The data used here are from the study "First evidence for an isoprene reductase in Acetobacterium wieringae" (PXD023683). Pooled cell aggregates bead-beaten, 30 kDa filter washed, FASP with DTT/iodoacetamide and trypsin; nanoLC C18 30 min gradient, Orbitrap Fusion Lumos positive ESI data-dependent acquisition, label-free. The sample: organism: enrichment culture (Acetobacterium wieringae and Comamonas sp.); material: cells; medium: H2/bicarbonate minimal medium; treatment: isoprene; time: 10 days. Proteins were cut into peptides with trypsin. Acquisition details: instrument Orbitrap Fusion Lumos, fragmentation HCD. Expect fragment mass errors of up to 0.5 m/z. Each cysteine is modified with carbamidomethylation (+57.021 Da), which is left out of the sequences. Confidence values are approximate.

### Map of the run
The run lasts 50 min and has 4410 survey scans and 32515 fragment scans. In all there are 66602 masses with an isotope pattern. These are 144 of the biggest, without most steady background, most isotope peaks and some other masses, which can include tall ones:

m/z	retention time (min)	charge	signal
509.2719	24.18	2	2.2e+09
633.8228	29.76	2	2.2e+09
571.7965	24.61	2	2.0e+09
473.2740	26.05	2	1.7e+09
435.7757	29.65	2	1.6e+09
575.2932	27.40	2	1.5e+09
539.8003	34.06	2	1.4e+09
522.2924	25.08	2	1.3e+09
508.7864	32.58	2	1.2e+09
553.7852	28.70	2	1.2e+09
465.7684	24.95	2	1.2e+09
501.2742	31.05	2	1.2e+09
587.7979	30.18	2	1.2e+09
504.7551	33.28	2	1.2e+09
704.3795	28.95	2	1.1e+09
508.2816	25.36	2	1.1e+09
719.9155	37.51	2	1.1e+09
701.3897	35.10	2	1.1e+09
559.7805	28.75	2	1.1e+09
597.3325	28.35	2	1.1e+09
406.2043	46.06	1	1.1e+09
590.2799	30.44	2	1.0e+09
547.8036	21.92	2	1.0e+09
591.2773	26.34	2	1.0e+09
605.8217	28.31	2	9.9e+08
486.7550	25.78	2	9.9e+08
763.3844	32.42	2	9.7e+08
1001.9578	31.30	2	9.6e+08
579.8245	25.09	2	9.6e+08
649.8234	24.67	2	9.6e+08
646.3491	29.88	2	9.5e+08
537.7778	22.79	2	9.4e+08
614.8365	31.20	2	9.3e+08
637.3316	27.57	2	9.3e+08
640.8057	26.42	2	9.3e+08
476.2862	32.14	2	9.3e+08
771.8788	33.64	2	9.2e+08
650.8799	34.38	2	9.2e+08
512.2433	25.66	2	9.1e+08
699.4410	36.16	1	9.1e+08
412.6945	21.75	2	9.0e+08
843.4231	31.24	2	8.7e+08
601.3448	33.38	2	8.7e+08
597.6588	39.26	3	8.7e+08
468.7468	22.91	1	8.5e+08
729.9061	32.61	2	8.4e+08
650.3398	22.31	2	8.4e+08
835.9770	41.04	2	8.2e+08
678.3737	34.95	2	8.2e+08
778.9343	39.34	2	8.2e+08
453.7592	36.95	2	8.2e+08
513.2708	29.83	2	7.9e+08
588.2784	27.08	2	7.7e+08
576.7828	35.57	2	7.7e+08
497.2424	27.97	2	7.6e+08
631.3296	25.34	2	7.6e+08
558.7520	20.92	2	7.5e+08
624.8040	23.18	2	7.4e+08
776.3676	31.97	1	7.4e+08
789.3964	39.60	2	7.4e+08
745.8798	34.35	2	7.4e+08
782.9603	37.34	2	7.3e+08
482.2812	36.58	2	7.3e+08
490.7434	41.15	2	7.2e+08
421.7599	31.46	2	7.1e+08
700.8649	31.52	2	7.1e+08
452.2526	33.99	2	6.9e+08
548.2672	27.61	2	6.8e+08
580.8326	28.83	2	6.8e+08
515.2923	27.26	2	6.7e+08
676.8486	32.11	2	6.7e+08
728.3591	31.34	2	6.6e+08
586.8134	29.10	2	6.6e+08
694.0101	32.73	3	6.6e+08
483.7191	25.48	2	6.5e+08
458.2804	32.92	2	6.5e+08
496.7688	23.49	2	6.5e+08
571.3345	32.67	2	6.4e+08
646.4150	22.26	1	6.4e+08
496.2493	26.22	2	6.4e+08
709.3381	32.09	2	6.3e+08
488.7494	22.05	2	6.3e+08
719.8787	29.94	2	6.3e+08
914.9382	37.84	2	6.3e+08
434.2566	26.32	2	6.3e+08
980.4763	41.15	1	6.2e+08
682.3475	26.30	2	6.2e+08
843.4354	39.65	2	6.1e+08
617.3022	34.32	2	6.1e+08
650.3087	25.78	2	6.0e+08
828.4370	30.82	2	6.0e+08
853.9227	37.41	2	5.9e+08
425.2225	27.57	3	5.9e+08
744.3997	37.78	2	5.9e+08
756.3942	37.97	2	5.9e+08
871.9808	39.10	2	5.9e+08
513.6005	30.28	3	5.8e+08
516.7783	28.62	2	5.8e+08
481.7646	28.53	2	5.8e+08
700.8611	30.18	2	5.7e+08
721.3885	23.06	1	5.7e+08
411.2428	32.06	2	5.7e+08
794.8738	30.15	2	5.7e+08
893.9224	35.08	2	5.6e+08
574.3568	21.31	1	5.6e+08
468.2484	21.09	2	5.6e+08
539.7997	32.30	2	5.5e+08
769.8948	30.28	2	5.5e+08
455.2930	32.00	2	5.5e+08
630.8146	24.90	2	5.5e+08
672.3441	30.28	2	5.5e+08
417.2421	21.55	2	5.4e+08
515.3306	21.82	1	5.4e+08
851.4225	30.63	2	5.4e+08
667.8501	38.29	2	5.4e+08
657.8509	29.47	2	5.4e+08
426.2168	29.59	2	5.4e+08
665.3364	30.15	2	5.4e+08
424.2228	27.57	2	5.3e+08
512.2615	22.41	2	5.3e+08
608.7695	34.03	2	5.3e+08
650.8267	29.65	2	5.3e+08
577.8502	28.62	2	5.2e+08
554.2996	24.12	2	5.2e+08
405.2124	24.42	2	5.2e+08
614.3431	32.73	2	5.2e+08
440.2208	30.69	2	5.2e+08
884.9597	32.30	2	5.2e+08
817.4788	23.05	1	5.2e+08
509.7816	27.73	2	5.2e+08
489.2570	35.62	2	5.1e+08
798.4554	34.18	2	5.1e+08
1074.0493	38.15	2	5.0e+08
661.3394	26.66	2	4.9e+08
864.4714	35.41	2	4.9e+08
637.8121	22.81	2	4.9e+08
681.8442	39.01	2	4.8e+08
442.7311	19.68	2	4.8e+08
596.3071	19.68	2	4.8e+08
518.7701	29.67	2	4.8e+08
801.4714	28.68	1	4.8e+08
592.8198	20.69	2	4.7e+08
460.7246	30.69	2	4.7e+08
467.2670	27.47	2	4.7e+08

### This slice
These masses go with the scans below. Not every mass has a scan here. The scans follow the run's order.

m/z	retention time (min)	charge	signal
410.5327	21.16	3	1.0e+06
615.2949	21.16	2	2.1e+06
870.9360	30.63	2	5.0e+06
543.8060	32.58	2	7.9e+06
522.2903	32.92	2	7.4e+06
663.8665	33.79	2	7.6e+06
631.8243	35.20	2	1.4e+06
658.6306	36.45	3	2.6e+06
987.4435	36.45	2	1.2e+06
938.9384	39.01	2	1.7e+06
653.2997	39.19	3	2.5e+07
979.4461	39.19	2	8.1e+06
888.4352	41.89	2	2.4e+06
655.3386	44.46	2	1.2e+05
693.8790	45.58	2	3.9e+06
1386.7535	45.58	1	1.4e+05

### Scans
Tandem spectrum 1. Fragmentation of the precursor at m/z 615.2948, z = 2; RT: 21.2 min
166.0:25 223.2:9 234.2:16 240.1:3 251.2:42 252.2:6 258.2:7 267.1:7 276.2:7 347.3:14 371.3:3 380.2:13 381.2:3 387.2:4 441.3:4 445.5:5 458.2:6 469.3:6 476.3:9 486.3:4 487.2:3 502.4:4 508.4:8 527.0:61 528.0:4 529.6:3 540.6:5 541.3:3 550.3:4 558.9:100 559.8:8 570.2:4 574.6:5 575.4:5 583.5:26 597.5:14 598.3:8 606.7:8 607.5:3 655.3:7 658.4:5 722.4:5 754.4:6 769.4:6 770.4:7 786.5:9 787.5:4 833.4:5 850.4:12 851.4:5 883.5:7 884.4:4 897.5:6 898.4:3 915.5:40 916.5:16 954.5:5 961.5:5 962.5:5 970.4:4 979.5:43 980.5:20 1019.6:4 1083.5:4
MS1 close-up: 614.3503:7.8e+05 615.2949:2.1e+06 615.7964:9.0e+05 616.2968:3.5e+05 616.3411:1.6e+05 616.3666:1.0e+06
Candidate peptides:
#1 IHEQM(ox)VEAEK (prob. 99%)
Ion assignments:
166.0 25 ?
223.2 9 a2
234.2 16 b2-NH3
240.1 3 ?
251.2 42 b2
252.2 6 ?
258.2 7 y2-H2O
267.1 7 ?
276.2 7 y2
347.3 14 y3
371.3 3 ?
380.2 13 b3
381.2 3 b3 isotope
387.2 4 ?
441.3 4 ?
445.5 5 ?
458.2 6 y4-H2O
469.3 6 ?
476.3 9 y4
486.3 4 ?
487.2 3 ?
502.4 4 ?
508.4 8 b4
527.0 61 ?
528.0 4 ?
529.6 3 ?
540.6 5 ?
541.3 3 ?
550.3 4 ?
558.9 100 y9++
559.8 8 ?
570.2 4 ?
574.6 5 ?
575.4 5 y5
583.5 26 ?
597.5 14 ?
598.3 8 ?
606.7 8 ?
607.5 3 ?
655.3 7 b5
658.4 5 ?
722.4 5 y6
754.4 6 b6
769.4 6 ?
770.4 7 ?
786.5 9 ?
787.5 4 ?
833.4 5 y7-NH3
850.4 12 y7
851.4 5 y7 isotope
883.5 7 b7
884.4 4 b7 isotope
897.5 6 ?
898.4 3 ?
915.5 40 ?
916.5 16 ?
954.5 5 b8
961.5 5 y8-H2O
962.5 5 y8-NH3
970.4 4 ?
979.5 43 y8
980.5 20 y8 isotope
1019.6 4 ?
1083.5 4 b9

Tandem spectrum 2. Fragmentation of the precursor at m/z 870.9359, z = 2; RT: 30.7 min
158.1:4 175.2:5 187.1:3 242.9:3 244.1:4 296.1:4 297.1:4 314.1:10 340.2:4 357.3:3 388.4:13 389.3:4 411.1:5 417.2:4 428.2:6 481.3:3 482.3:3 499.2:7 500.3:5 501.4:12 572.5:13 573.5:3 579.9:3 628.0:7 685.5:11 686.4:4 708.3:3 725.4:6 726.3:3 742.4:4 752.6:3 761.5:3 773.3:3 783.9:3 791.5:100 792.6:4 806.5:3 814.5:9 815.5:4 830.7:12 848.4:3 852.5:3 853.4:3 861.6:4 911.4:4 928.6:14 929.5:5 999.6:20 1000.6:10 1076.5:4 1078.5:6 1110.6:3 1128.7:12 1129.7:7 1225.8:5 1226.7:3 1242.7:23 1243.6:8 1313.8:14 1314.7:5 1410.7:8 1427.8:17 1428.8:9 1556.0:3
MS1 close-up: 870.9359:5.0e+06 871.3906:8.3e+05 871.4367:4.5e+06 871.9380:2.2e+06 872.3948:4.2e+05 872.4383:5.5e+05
Candidate peptides:
#1 NAQNANEANELAINVR (prob. 99%)
Ion assignments:
158.1 4 ?
175.2 5 y1
187.1 3 ?
242.9 3 ?
244.1 4 ?
296.1 4 b3-H2O
297.1 4 ?
314.1 10 b3
340.2 4 ?
357.3 3 ?
388.4 13 y3
389.3 4 y3 isotope
411.1 5 b4-NH3
417.2 4 ?
428.2 6 b4
481.3 3 b5-H2O
482.3 3 ?
499.2 7 b5
500.3 5 ?
501.4 12 y4
572.5 13 y5
573.5 3 y5 isotope
579.9 3 ?
628.0 7 ?
685.5 11 y6
686.4 4 y6 isotope
708.3 3 ?
725.4 6 b7-NH3
726.3 3 b7-NH3 isotope
742.4 4 b7
752.6 3 ?
761.5 3 ?
773.3 3 ?
783.9 3 ?
791.5 100 ?
792.6 4 ?
806.5 3 ?
814.5 9 y7
815.5 4 y7 isotope
830.7 12 ?
848.4 3 ?
852.5 3 ?
853.4 3 ?
861.6 4 ?
911.4 4 ?
928.6 14 y8
929.5 5 y8 isotope
999.6 20 y9
1000.6 10 y9 isotope
1076.5 4 ?
1078.5 6 ?
1110.6 3 y10-H2O
1128.7 12 y10
1129.7 7 y10 isotope
1225.8 5 ?
1226.7 3 ?
1242.7 23 y11
1243.6 8 y11 isotope
1313.8 14 y12
1314.7 5 y12 isotope
1410.7 8 y13-NH3
1427.8 17 y13
1428.8 9 y13 isotope
1556.0 3 ?

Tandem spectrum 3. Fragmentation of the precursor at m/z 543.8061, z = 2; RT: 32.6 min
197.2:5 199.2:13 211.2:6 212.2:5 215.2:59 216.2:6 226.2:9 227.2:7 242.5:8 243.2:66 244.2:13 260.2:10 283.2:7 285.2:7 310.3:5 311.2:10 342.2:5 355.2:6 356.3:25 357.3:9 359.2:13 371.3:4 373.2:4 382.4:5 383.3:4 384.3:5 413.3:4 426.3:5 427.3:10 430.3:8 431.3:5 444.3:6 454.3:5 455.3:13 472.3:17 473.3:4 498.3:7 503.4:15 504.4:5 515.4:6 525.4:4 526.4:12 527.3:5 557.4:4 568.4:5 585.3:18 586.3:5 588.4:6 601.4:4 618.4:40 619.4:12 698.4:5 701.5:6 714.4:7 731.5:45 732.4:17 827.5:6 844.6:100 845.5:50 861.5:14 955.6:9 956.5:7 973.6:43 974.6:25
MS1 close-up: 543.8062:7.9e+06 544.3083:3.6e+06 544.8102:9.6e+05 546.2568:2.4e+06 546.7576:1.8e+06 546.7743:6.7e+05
Candidate peptides:
#1 IELIDNEIK (prob. 95%)
Ion assignments:
197.2 5 ?
199.2 13 ?
211.2 6 ?
212.2 5 ?
215.2 59 a2
216.2 6 ?
226.2 9 b2-NH3
227.2 7 ?
242.5 8 ?
243.2 66 b2
244.2 13 ?
260.2 10 y2
283.2 7 ?
285.2 7 ?
310.3 5 ?
311.2 10 ?
342.2 5 ?
355.2 6 ?
356.3 25 b3
357.3 9 ?
359.2 13 ?
371.3 4 y3-H2O
373.2 4 ?
382.4 5 ?
383.3 4 ?
384.3 5 ?
413.3 4 ?
426.3 5 ?
427.3 10 ?
430.3 8 ?
431.3 5 ?
444.3 6 ?
454.3 5 ?
455.3 13 ?
472.3 17 ?
473.3 4 ?
498.3 7 ?
503.4 15 y4
504.4 5 y4 isotope
515.4 6 ?
525.4 4 ?
526.4 12 ?
527.3 5 ?
557.4 4 ?
568.4 5 ?
585.3 18 ?
586.3 5 ?
588.4 6 ?
601.4 4 y5-NH3
618.4 40 y5
619.4 12 y5 isotope
698.4 5 b6
701.5 6 ?
714.4 7 y6-NH3
731.5 45 y6
732.4 17 y6 isotope
827.5 6 ?
844.6 100 y7
845.5 50 y7 isotope
861.5 14 ?
955.6 9 y8-H2O
956.5 7 ?
973.6 43 y8
974.6 25 y8 isotope

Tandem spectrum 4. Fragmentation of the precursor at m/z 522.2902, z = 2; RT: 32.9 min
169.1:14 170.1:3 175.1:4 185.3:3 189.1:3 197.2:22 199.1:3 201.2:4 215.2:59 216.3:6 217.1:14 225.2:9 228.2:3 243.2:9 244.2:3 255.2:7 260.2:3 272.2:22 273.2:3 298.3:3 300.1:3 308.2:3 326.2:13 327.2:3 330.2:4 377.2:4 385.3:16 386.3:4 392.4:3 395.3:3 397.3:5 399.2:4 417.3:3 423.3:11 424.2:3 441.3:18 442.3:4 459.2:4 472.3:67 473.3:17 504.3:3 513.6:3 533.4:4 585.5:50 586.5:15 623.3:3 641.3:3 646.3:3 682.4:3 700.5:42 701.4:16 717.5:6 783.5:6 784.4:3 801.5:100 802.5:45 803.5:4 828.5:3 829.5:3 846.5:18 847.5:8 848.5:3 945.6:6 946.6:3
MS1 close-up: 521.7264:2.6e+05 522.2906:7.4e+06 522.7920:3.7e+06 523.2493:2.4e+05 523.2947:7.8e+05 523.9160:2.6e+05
Candidate peptides:
#1 EITDLSLPR (prob. 99%)
Ion assignments:
169.1 14 ?
170.1 3 ?
175.1 4 y1
185.3 3 ?
189.1 3 ?
197.2 22 ?
199.1 3 ?
201.2 4 ?
215.2 59 a2
216.3 6 ?
217.1 14 ?
225.2 9 b2-H2O
228.2 3 ?
243.2 9 b2
244.2 3 ?
255.2 7 y2-NH3
260.2 3 ?
272.2 22 y2
273.2 3 ?
298.3 3 ?
300.1 3 ?
308.2 3 ?
326.2 13 b3-H2O
327.2 3 ?
330.2 4 ?
377.2 4 ?
385.3 16 y3
386.3 4 y3 isotope
392.4 3 ?
395.3 3 ?
397.3 5 ?
399.2 4 ?
417.3 3 ?
423.3 11 ?
424.2 3 ?
441.3 18 b4-H2O
442.3 4 b4-H2O isotope
459.2 4 b4
472.3 67 y4
473.3 17 y4 isotope
504.3 3 ?
513.6 3 ?
533.4 4 ?
585.5 50 y5
586.5 15 y5 isotope
623.3 3 ?
641.3 3 b6-H2O
646.3 3 ?
682.4 3 y6-H2O
700.5 42 y6
701.4 16 y6 isotope
717.5 6 ?
783.5 6 y7-H2O
784.4 3 ?
801.5 100 y7
802.5 45 y7 isotope
803.5 4 ?
828.5 3 ?
829.5 3 ?
846.5 18 ?
847.5 8 ?
848.5 3 ?
945.6 6 ?
946.6 3 ?

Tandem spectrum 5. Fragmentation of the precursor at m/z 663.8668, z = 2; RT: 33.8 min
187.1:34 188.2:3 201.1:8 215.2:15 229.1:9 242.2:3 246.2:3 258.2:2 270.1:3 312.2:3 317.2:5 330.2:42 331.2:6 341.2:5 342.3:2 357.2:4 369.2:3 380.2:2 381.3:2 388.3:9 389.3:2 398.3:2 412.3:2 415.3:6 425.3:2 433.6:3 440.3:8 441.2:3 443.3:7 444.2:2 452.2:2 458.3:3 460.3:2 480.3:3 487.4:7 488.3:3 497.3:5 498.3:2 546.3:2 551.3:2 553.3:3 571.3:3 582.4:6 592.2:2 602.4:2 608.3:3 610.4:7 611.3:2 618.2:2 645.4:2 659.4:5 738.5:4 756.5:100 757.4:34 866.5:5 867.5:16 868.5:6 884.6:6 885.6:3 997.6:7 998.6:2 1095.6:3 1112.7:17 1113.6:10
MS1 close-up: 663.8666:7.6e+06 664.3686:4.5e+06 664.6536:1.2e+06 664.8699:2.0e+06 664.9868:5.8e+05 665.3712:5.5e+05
Candidate peptides:
#1 TLDLQPGDVAGIK (prob. 99%)
Ion assignments:
187.1 34 a2
188.2 3 ?
201.1 8 ?
215.2 15 b2
229.1 9 ?
242.2 3 y2-H2O
246.2 3 ?
258.2 2 ?
270.1 3 ?
312.2 3 b3-H2O
317.2 5 y3
330.2 42 b3
331.2 6 ?
341.2 5 ?
342.3 2 ?
357.2 4 ?
369.2 3 ?
380.2 2 ?
381.3 2 ?
388.3 9 y4
389.3 2 y4 isotope
398.3 2 ?
412.3 2 ?
415.3 6 a4
425.3 2 b4-H2O
433.6 3 ?
440.3 8 ?
441.2 3 ?
443.3 7 b4
444.2 2 b4 isotope
452.2 2 ?
458.3 3 ?
460.3 2 ?
480.3 3 ?
487.4 7 y5
488.3 3 y5 isotope
497.3 5 ?
498.3 2 ?
546.3 2 ?
551.3 2 ?
553.3 3 b5-H2O
571.3 3 b5
582.4 6 ?
592.2 2 ?
602.4 2 y6
608.3 3 ?
610.4 7 ?
611.3 2 ?
618.2 2 ?
645.4 2 ?
659.4 5 y7
738.5 4 y8-H2O
756.5 100 y8
757.4 34 y8 isotope
866.5 5 y9-H2O
867.5 16 y9-NH3
868.5 6 y9-NH3 isotope
884.6 6 y9
885.6 3 y9 isotope
997.6 7 y10
998.6 2 y10 isotope
1095.6 3 y11-NH3
1112.7 17 y11
1113.6 10 y11 isotope

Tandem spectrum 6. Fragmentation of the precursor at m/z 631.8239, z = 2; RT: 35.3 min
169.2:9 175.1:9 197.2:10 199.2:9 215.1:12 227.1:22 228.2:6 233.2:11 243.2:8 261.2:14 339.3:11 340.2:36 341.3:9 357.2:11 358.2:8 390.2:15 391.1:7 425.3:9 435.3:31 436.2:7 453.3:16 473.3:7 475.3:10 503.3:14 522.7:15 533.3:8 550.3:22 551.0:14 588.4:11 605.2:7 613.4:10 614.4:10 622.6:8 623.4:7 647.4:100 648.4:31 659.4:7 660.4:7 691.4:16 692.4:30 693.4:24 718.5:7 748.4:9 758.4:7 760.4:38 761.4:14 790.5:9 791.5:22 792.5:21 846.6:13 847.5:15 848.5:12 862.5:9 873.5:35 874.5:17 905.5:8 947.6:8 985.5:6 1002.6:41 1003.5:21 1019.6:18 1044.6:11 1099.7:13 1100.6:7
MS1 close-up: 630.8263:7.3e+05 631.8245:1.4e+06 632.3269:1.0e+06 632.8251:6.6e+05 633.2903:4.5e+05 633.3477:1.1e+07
Candidate peptides:
#1 YPELLPDYPR (prob. 99%)
Ion assignments:
169.2 9 ?
175.1 9 y1
197.2 10 ?
199.2 9 ?
215.1 12 ?
227.1 22 ?
228.2 6 ?
233.2 11 a2
243.2 8 b2-H2O
261.2 14 b2
339.3 11 ?
340.2 36 ?
341.3 9 ?
357.2 11 ?
358.2 8 ?
390.2 15 b3
391.1 7 ?
425.3 9 ?
435.3 31 y3
436.2 7 y3 isotope
453.3 16 ?
473.3 7 ?
475.3 10 a4
503.3 14 b4
522.7 15 ?
533.3 8 ?
550.3 22 y4
551.0 14 ?
588.4 11 a5
605.2 7 ?
613.4 10 ?
614.4 10 ?
622.6 8 ?
623.4 7 ?
647.4 100 y5
648.4 31 y5 isotope
659.4 7 ?
660.4 7 ?
691.4 16 ?
692.4 30 ?
693.4 24 ?
718.5 7 ?
748.4 9 ?
758.4 7 ?
760.4 38 y6
761.4 14 y6 isotope
790.5 9 ?
791.5 22 ?
792.5 21 ?
846.6 13 ?
847.5 15 ?
848.5 12 ?
862.5 9 ?
873.5 35 y7
874.5 17 y7 isotope
905.5 8 ?
947.6 8 ?
985.5 6 y8-NH3
1002.6 41 y8
1003.5 21 y8 isotope
1019.6 18 ?
1044.6 11 ?
1099.7 13 y9
1100.6 7 y9 isotope

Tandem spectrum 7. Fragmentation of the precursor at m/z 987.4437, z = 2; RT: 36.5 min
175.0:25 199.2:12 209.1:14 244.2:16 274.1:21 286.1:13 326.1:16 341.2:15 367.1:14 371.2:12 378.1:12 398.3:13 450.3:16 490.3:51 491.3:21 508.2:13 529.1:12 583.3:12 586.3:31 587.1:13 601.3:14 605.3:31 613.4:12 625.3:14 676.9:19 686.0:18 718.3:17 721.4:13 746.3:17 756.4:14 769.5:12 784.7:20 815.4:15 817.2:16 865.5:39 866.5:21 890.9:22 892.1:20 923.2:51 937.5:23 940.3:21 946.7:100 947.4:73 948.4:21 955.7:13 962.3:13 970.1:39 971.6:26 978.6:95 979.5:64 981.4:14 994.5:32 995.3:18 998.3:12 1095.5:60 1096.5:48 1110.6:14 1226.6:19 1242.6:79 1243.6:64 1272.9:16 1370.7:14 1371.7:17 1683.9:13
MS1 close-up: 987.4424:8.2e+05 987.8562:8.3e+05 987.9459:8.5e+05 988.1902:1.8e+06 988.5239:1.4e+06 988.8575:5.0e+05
Candidate peptides:
#1 EPDM(ox)DKFTEFLDSEVR (prob. 99%)
Ion assignments:
175.0 25 y1
199.2 12 a2
209.1 14 b2-H2O
244.2 16 ?
274.1 21 y2
286.1 13 ?
326.1 16 ?
341.2 15 ?
367.1 14 ?
371.2 12 ?
378.1 12 ?
398.3 13 ?
450.3 16 ?
490.3 51 y4
491.3 21 y4 isotope
508.2 13 ?
529.1 12 ?
583.3 12 ?
586.3 31 b5-H2O
587.1 13 ?
601.3 14 ?
605.3 31 y5
613.4 12 ?
625.3 14 ?
676.9 19 ?
686.0 18 y11++
718.3 17 y6
721.4 13 ?
746.3 17 ?
756.4 14 ?
769.5 12 ?
784.7 20 ?
815.4 15 ?
817.2 16 ?
865.5 39 y7
866.5 21 y7 isotope
890.9 22 ?
892.1 20 ?
923.2 51 y15++
937.5 23 ?
940.3 21 ?
946.7 100 ?
947.4 73 ?
948.4 21 ?
955.7 13 ?
962.3 13 ?
970.1 39 ?
971.6 26 ?
978.6 95 prec-H2O++
979.5 64 ?
981.4 14 ?
994.5 32 y8
995.3 18 y8 isotope
998.3 12 ?
1095.5 60 y9
1096.5 48 y9 isotope
1110.6 14 ?
1226.6 19 ?
1242.6 79 y10
1243.6 64 y10 isotope
1272.9 16 ?
1370.7 14 y11
1371.7 17 ?
1683.9 13 ?

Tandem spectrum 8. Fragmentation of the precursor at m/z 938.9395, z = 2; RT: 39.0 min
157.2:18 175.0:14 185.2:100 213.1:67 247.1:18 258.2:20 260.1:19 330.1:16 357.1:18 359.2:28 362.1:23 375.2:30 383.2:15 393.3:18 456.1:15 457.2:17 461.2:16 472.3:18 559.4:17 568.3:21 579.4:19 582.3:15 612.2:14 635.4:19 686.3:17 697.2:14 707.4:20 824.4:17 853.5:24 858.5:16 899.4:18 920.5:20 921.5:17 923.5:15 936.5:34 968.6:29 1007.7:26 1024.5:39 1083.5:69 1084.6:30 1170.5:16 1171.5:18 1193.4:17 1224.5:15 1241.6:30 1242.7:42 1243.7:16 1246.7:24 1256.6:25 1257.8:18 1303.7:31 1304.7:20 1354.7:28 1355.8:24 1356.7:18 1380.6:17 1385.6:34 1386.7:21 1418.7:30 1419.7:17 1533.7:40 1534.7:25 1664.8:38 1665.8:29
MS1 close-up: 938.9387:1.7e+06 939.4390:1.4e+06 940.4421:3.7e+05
Candidate peptides:
#1 LVMDDGYDDSMYIVLK (prob. 99%)
Ion assignments:
157.2 18 ?
175.0 14 ?
185.2 100 a2
213.1 67 b2
247.1 18 ?
258.2 20 ?
260.1 19 ?
330.1 16 ?
357.1 18 ?
359.2 28 y3
362.1 23 ?
375.2 30 ?
383.2 15 ?
393.3 18 ?
456.1 15 ?
457.2 17 ?
461.2 16 ?
472.3 18 y4
559.4 17 ?
568.3 21 ?
579.4 19 ?
582.3 15 ?
612.2 14 ?
635.4 19 y5
686.3 17 ?
697.2 14 ?
707.4 20 ?
824.4 17 ?
853.5 24 y7
858.5 16 ?
899.4 18 ?
920.5 20 ?
921.5 17 ?
923.5 15 ?
936.5 34 ?
968.6 29 y8
1007.7 26 ?
1024.5 39 b9
1083.5 69 y9
1084.6 30 y9 isotope
1170.5 16 ?
1171.5 18 ?
1193.4 17 ?
1224.5 15 b11-H2O
1241.6 30 ?
1242.7 42 b11
1243.7 16 b11 isotope
1246.7 24 y10
1256.6 25 ?
1257.8 18 ?
1303.7 31 y11
1304.7 20 y11 isotope
1354.7 28 ?
1355.8 24 ?
1356.7 18 ?
1380.6 17 ?
1385.6 34 ?
1386.7 21 ?
1418.7 30 y12
1419.7 17 y12 isotope
1533.7 40 y13
1534.7 25 y13 isotope
1664.8 38 y14
1665.8 29 y14 isotope

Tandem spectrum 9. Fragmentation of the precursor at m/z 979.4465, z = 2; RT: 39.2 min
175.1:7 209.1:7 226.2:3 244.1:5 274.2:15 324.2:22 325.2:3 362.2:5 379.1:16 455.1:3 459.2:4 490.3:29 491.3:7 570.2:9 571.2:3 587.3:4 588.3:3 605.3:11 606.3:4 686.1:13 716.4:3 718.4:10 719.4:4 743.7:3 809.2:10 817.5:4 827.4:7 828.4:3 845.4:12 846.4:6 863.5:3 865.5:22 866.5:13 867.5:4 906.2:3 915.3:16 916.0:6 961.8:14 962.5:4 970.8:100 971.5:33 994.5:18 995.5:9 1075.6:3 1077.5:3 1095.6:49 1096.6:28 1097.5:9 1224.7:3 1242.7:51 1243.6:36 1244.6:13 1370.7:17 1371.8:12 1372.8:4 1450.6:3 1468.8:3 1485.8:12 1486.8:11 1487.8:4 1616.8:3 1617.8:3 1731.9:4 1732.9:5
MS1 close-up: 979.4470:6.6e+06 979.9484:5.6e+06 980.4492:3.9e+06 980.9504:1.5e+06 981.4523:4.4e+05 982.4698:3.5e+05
Compared with scan 7, the neutral mass is about 15.99 Da lighter. Shared peaks include that scan's y5, y6, y7, y8, y9, y10, y11 and y11++. Shifted by that mass, divided by the ion's charge: scan 7's y15++ to 915.3.
Candidate peptides:
#1 EPDMDKFTEFLDSEVR (prob. 99%)
Ion assignments:
175.1 7 y1
209.1 7 b2-H2O
226.2 3 ?
244.1 5 ?
274.2 15 y2
324.2 22 b3-H2O
325.2 3 ?
362.2 5 ?
379.1 16 ?
455.1 3 b4-H2O
459.2 4 ?
490.3 29 y4
491.3 7 y4 isotope
570.2 9 b5-H2O
571.2 3 ?
587.3 4 y5-H2O
588.3 3 ?
605.3 11 y5
606.3 4 y5 isotope
686.1 13 y11++
716.4 3 b6
718.4 10 y6
719.4 4 y6 isotope
743.7 3 y12++
809.2 10 y13++
817.5 4 ?
827.4 7 ?
828.4 3 ?
845.4 12 b7-H2O
846.4 6 ?
863.5 3 b7
865.5 22 y7
866.5 13 ?
867.5 4 ?
906.2 3 ?
915.3 16 y15++
916.0 6 ?
961.8 14 ?
962.5 4 ?
970.8 100 prec-H2O++
971.5 33 ?
994.5 18 y8
995.5 9 y8 isotope
1075.6 3 b9-H2O
1077.5 3 y9-H2O
1095.6 49 y9
1096.6 28 y9 isotope
1097.5 9 ?
1224.7 3 y10-H2O
1242.7 51 y10
1243.6 36 y10 isotope
1244.6 13 ?
1370.7 17 y11
1371.8 12 y11 isotope
1372.8 4 ?
1450.6 3 b12-H2O
1468.8 3 ?
1485.8 12 y12
1486.8 11 y12 isotope
1487.8 4 ?
1616.8 3 y13
1617.8 3 y13 isotope
1731.9 4 y14
1732.9 5 y14 isotope

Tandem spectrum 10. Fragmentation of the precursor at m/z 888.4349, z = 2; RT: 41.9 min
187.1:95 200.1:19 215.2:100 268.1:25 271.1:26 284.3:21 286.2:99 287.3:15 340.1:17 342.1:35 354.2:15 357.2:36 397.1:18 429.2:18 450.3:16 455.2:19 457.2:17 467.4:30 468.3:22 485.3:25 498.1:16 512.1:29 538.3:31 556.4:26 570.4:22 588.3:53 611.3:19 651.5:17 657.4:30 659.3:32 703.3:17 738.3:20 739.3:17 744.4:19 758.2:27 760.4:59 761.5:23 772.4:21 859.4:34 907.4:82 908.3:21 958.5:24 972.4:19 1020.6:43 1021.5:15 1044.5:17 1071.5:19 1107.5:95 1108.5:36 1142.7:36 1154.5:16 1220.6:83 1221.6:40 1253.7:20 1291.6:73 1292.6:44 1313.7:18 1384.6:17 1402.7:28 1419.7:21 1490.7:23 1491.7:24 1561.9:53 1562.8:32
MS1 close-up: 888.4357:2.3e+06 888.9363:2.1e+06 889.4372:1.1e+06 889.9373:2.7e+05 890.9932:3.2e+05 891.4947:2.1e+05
Candidate peptides:
#1 TLAAQALSIFGDHSDVM (prob. 99%)
Ion assignments:
187.1 95 a2
200.1 19 ?
215.2 100 b2
268.1 25 b3-H2O
271.1 26 ?
284.3 21 ?
286.2 99 b3
287.3 15 ?
340.1 17 ?
342.1 35 ?
354.2 15 ?
357.2 36 b4
397.1 18 ?
429.2 18 ?
450.3 16 ?
455.2 19 ?
457.2 17 a5
467.4 30 ?
468.3 22 ?
485.3 25 b5
498.1 16 ?
512.1 29 ?
538.3 31 b6-H2O
556.4 26 b6
570.4 22 ?
588.3 53 y5
611.3 19 ?
651.5 17 b7-H2O
657.4 30 ?
659.3 32 ?
703.3 17 y6
738.3 20 ?
739.3 17 ?
744.4 19 ?
758.2 27 ?
760.4 59 y7
761.5 23 y7 isotope
772.4 21 y15-H2O++
859.4 34 ?
907.4 82 y8
908.3 21 y8 isotope
958.5 24 ?
972.4 19 ?
1020.6 43 y9
1021.5 15 y9 isotope
1044.5 17 ?
1071.5 19 ?
1107.5 95 y10
1108.5 36 y10 isotope
1142.7 36 ?
1154.5 16 ?
1220.6 83 y11
1221.6 40 y11 isotope
1253.7 20 ?
1291.6 73 y12
1292.6 44 y12 isotope
1313.7 18 ?
1384.6 17 ?
1402.7 28 y13-NH3
1419.7 21 y13
1490.7 23 y14
1491.7 24 y14 isotope
1561.9 53 y15
1562.8 32 y15 isotope

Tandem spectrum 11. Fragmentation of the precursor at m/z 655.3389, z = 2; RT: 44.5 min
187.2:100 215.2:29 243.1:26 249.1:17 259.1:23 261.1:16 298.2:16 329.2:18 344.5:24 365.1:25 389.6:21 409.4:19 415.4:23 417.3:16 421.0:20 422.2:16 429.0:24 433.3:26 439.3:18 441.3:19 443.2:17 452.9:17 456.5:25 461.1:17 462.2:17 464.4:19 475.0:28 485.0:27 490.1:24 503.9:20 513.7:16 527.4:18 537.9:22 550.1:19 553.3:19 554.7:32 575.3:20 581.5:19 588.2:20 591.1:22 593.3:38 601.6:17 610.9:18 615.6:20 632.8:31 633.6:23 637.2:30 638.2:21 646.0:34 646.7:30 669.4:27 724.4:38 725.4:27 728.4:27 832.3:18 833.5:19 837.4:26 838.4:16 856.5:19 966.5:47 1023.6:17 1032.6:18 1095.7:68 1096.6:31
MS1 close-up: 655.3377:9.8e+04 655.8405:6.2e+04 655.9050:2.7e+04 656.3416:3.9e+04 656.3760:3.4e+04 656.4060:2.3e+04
Candidate peptides:
#1 TLEEIMEGLFK (prob. 99%)
Ion assignments:
187.2 100 a2
215.2 29 b2
243.1 26 ?
249.1 17 ?
259.1 23 ?
261.1 16 ?
298.2 16 ?
329.2 18 ?
344.5 24 ?
365.1 25 ?
389.6 21 ?
409.4 19 ?
415.4 23 ?
417.3 16 ?
421.0 20 ?
422.2 16 ?
429.0 24 ?
433.3 26 ?
439.3 18 ?
441.3 19 ?
443.2 17 ?
452.9 17 ?
456.5 25 ?
461.1 17 ?
462.2 17 ?
464.4 19 y4
475.0 28 ?
485.0 27 ?
490.1 24 ?
503.9 20 ?
513.7 16 ?
527.4 18 ?
537.9 22 ?
550.1 19 ?
553.3 19 ?
554.7 32 ?
575.3 20 ?
581.5 19 ?
588.2 20 ?
591.1 22 ?
593.3 38 y5
601.6 17 ?
610.9 18 ?
615.6 20 ?
632.8 31 ?
633.6 23 ?
637.2 30 ?
638.2 21 ?
646.0 34 prec-H2O++
646.7 30 ?
669.4 27 ?
724.4 38 y6
725.4 27 ?
728.4 27 ?
832.3 18 ?
833.5 19 ?
837.4 26 y7
838.4 16 y7 isotope
856.5 19 ?
966.5 47 y8
1023.6 17 ?
1032.6 18 ?
1095.7 68 y9
1096.6 31 y9 isotope

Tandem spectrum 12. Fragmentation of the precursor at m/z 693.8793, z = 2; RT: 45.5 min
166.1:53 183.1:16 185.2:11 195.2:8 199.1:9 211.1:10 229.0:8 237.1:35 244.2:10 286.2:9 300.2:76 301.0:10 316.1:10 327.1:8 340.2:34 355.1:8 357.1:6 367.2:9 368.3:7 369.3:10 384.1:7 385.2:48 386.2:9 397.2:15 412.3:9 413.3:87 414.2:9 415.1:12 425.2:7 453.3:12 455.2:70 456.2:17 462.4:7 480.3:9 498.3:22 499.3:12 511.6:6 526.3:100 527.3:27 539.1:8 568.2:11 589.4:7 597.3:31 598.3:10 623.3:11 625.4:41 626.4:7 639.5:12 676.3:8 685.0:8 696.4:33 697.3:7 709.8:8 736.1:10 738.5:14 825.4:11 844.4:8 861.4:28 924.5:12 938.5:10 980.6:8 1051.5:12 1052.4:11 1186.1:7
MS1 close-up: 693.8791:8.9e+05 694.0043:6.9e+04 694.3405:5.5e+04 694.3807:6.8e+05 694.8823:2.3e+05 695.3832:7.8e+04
Candidate peptides:
#1 LADIIPIEDAVAF (prob. 99%)
Ion assignments:
166.1 53 y1
183.1 16 ?
185.2 11 b2
195.2 8 ?
199.1 9 ?
211.1 10 ?
229.0 8 ?
237.1 35 y2
244.2 10 ?
286.2 9 ?
300.2 76 b3
301.0 10 ?
316.1 10 ?
327.1 8 ?
340.2 34 ?
355.1 8 ?
357.1 6 ?
367.2 9 ?
368.3 7 ?
369.3 10 ?
384.1 7 ?
385.2 48 a4
386.2 9 ?
397.2 15 ?
412.3 9 ?
413.3 87 b4
414.2 9 b4 isotope
415.1 12 ?
425.2 7 ?
453.3 12 ?
455.2 70 ?
456.2 17 ?
462.4 7 ?
480.3 9 ?
498.3 22 a5
499.3 12 ?
511.6 6 ?
526.3 100 b5
527.3 27 b5 isotope
539.1 8 ?
568.2 11 ?
589.4 7 ?
597.3 31 ?
598.3 10 ?
623.3 11 b6
625.4 41 ?
626.4 7 ?
639.5 12 ?
676.3 8 ?
685.0 8 prec-H2O++
696.4 33 ?
697.3 7 ?
709.8 8 ?
736.1 10 ?
738.5 14 ?
825.4 11 ?
844.4 8 ?
861.4 28 y8
924.5 12 ?
938.5 10 ?
980.6 8 b9
1051.5 12 b10
1052.4 11 ?
1186.1 7 ?

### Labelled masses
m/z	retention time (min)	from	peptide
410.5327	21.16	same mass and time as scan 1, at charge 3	IHEQM(ox)VEAEK
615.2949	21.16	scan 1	IHEQM(ox)VEAEK
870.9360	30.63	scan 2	NAQNANEANELAINVR
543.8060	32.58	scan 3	IELIDNEIK
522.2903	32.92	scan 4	EITDLSLPR
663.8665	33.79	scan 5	TLDLQPGDVAGIK
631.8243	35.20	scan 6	YPELLPDYPR
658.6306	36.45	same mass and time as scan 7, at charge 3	EPDM(ox)DKFTEFLDSEVR
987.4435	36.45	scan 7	EPDM(ox)DKFTEFLDSEVR
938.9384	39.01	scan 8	LVMDDGYDDSMYIVLK
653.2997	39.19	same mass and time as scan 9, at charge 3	EPDMDKFTEFLDSEVR
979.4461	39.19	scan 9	EPDMDKFTEFLDSEVR
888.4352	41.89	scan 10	TLAAQALSIFGDHSDVM
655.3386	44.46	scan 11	TLEEIMEGLFK
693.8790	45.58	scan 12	LADIIPIEDAVAF
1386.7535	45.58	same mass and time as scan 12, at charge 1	LADIIPIEDAVAF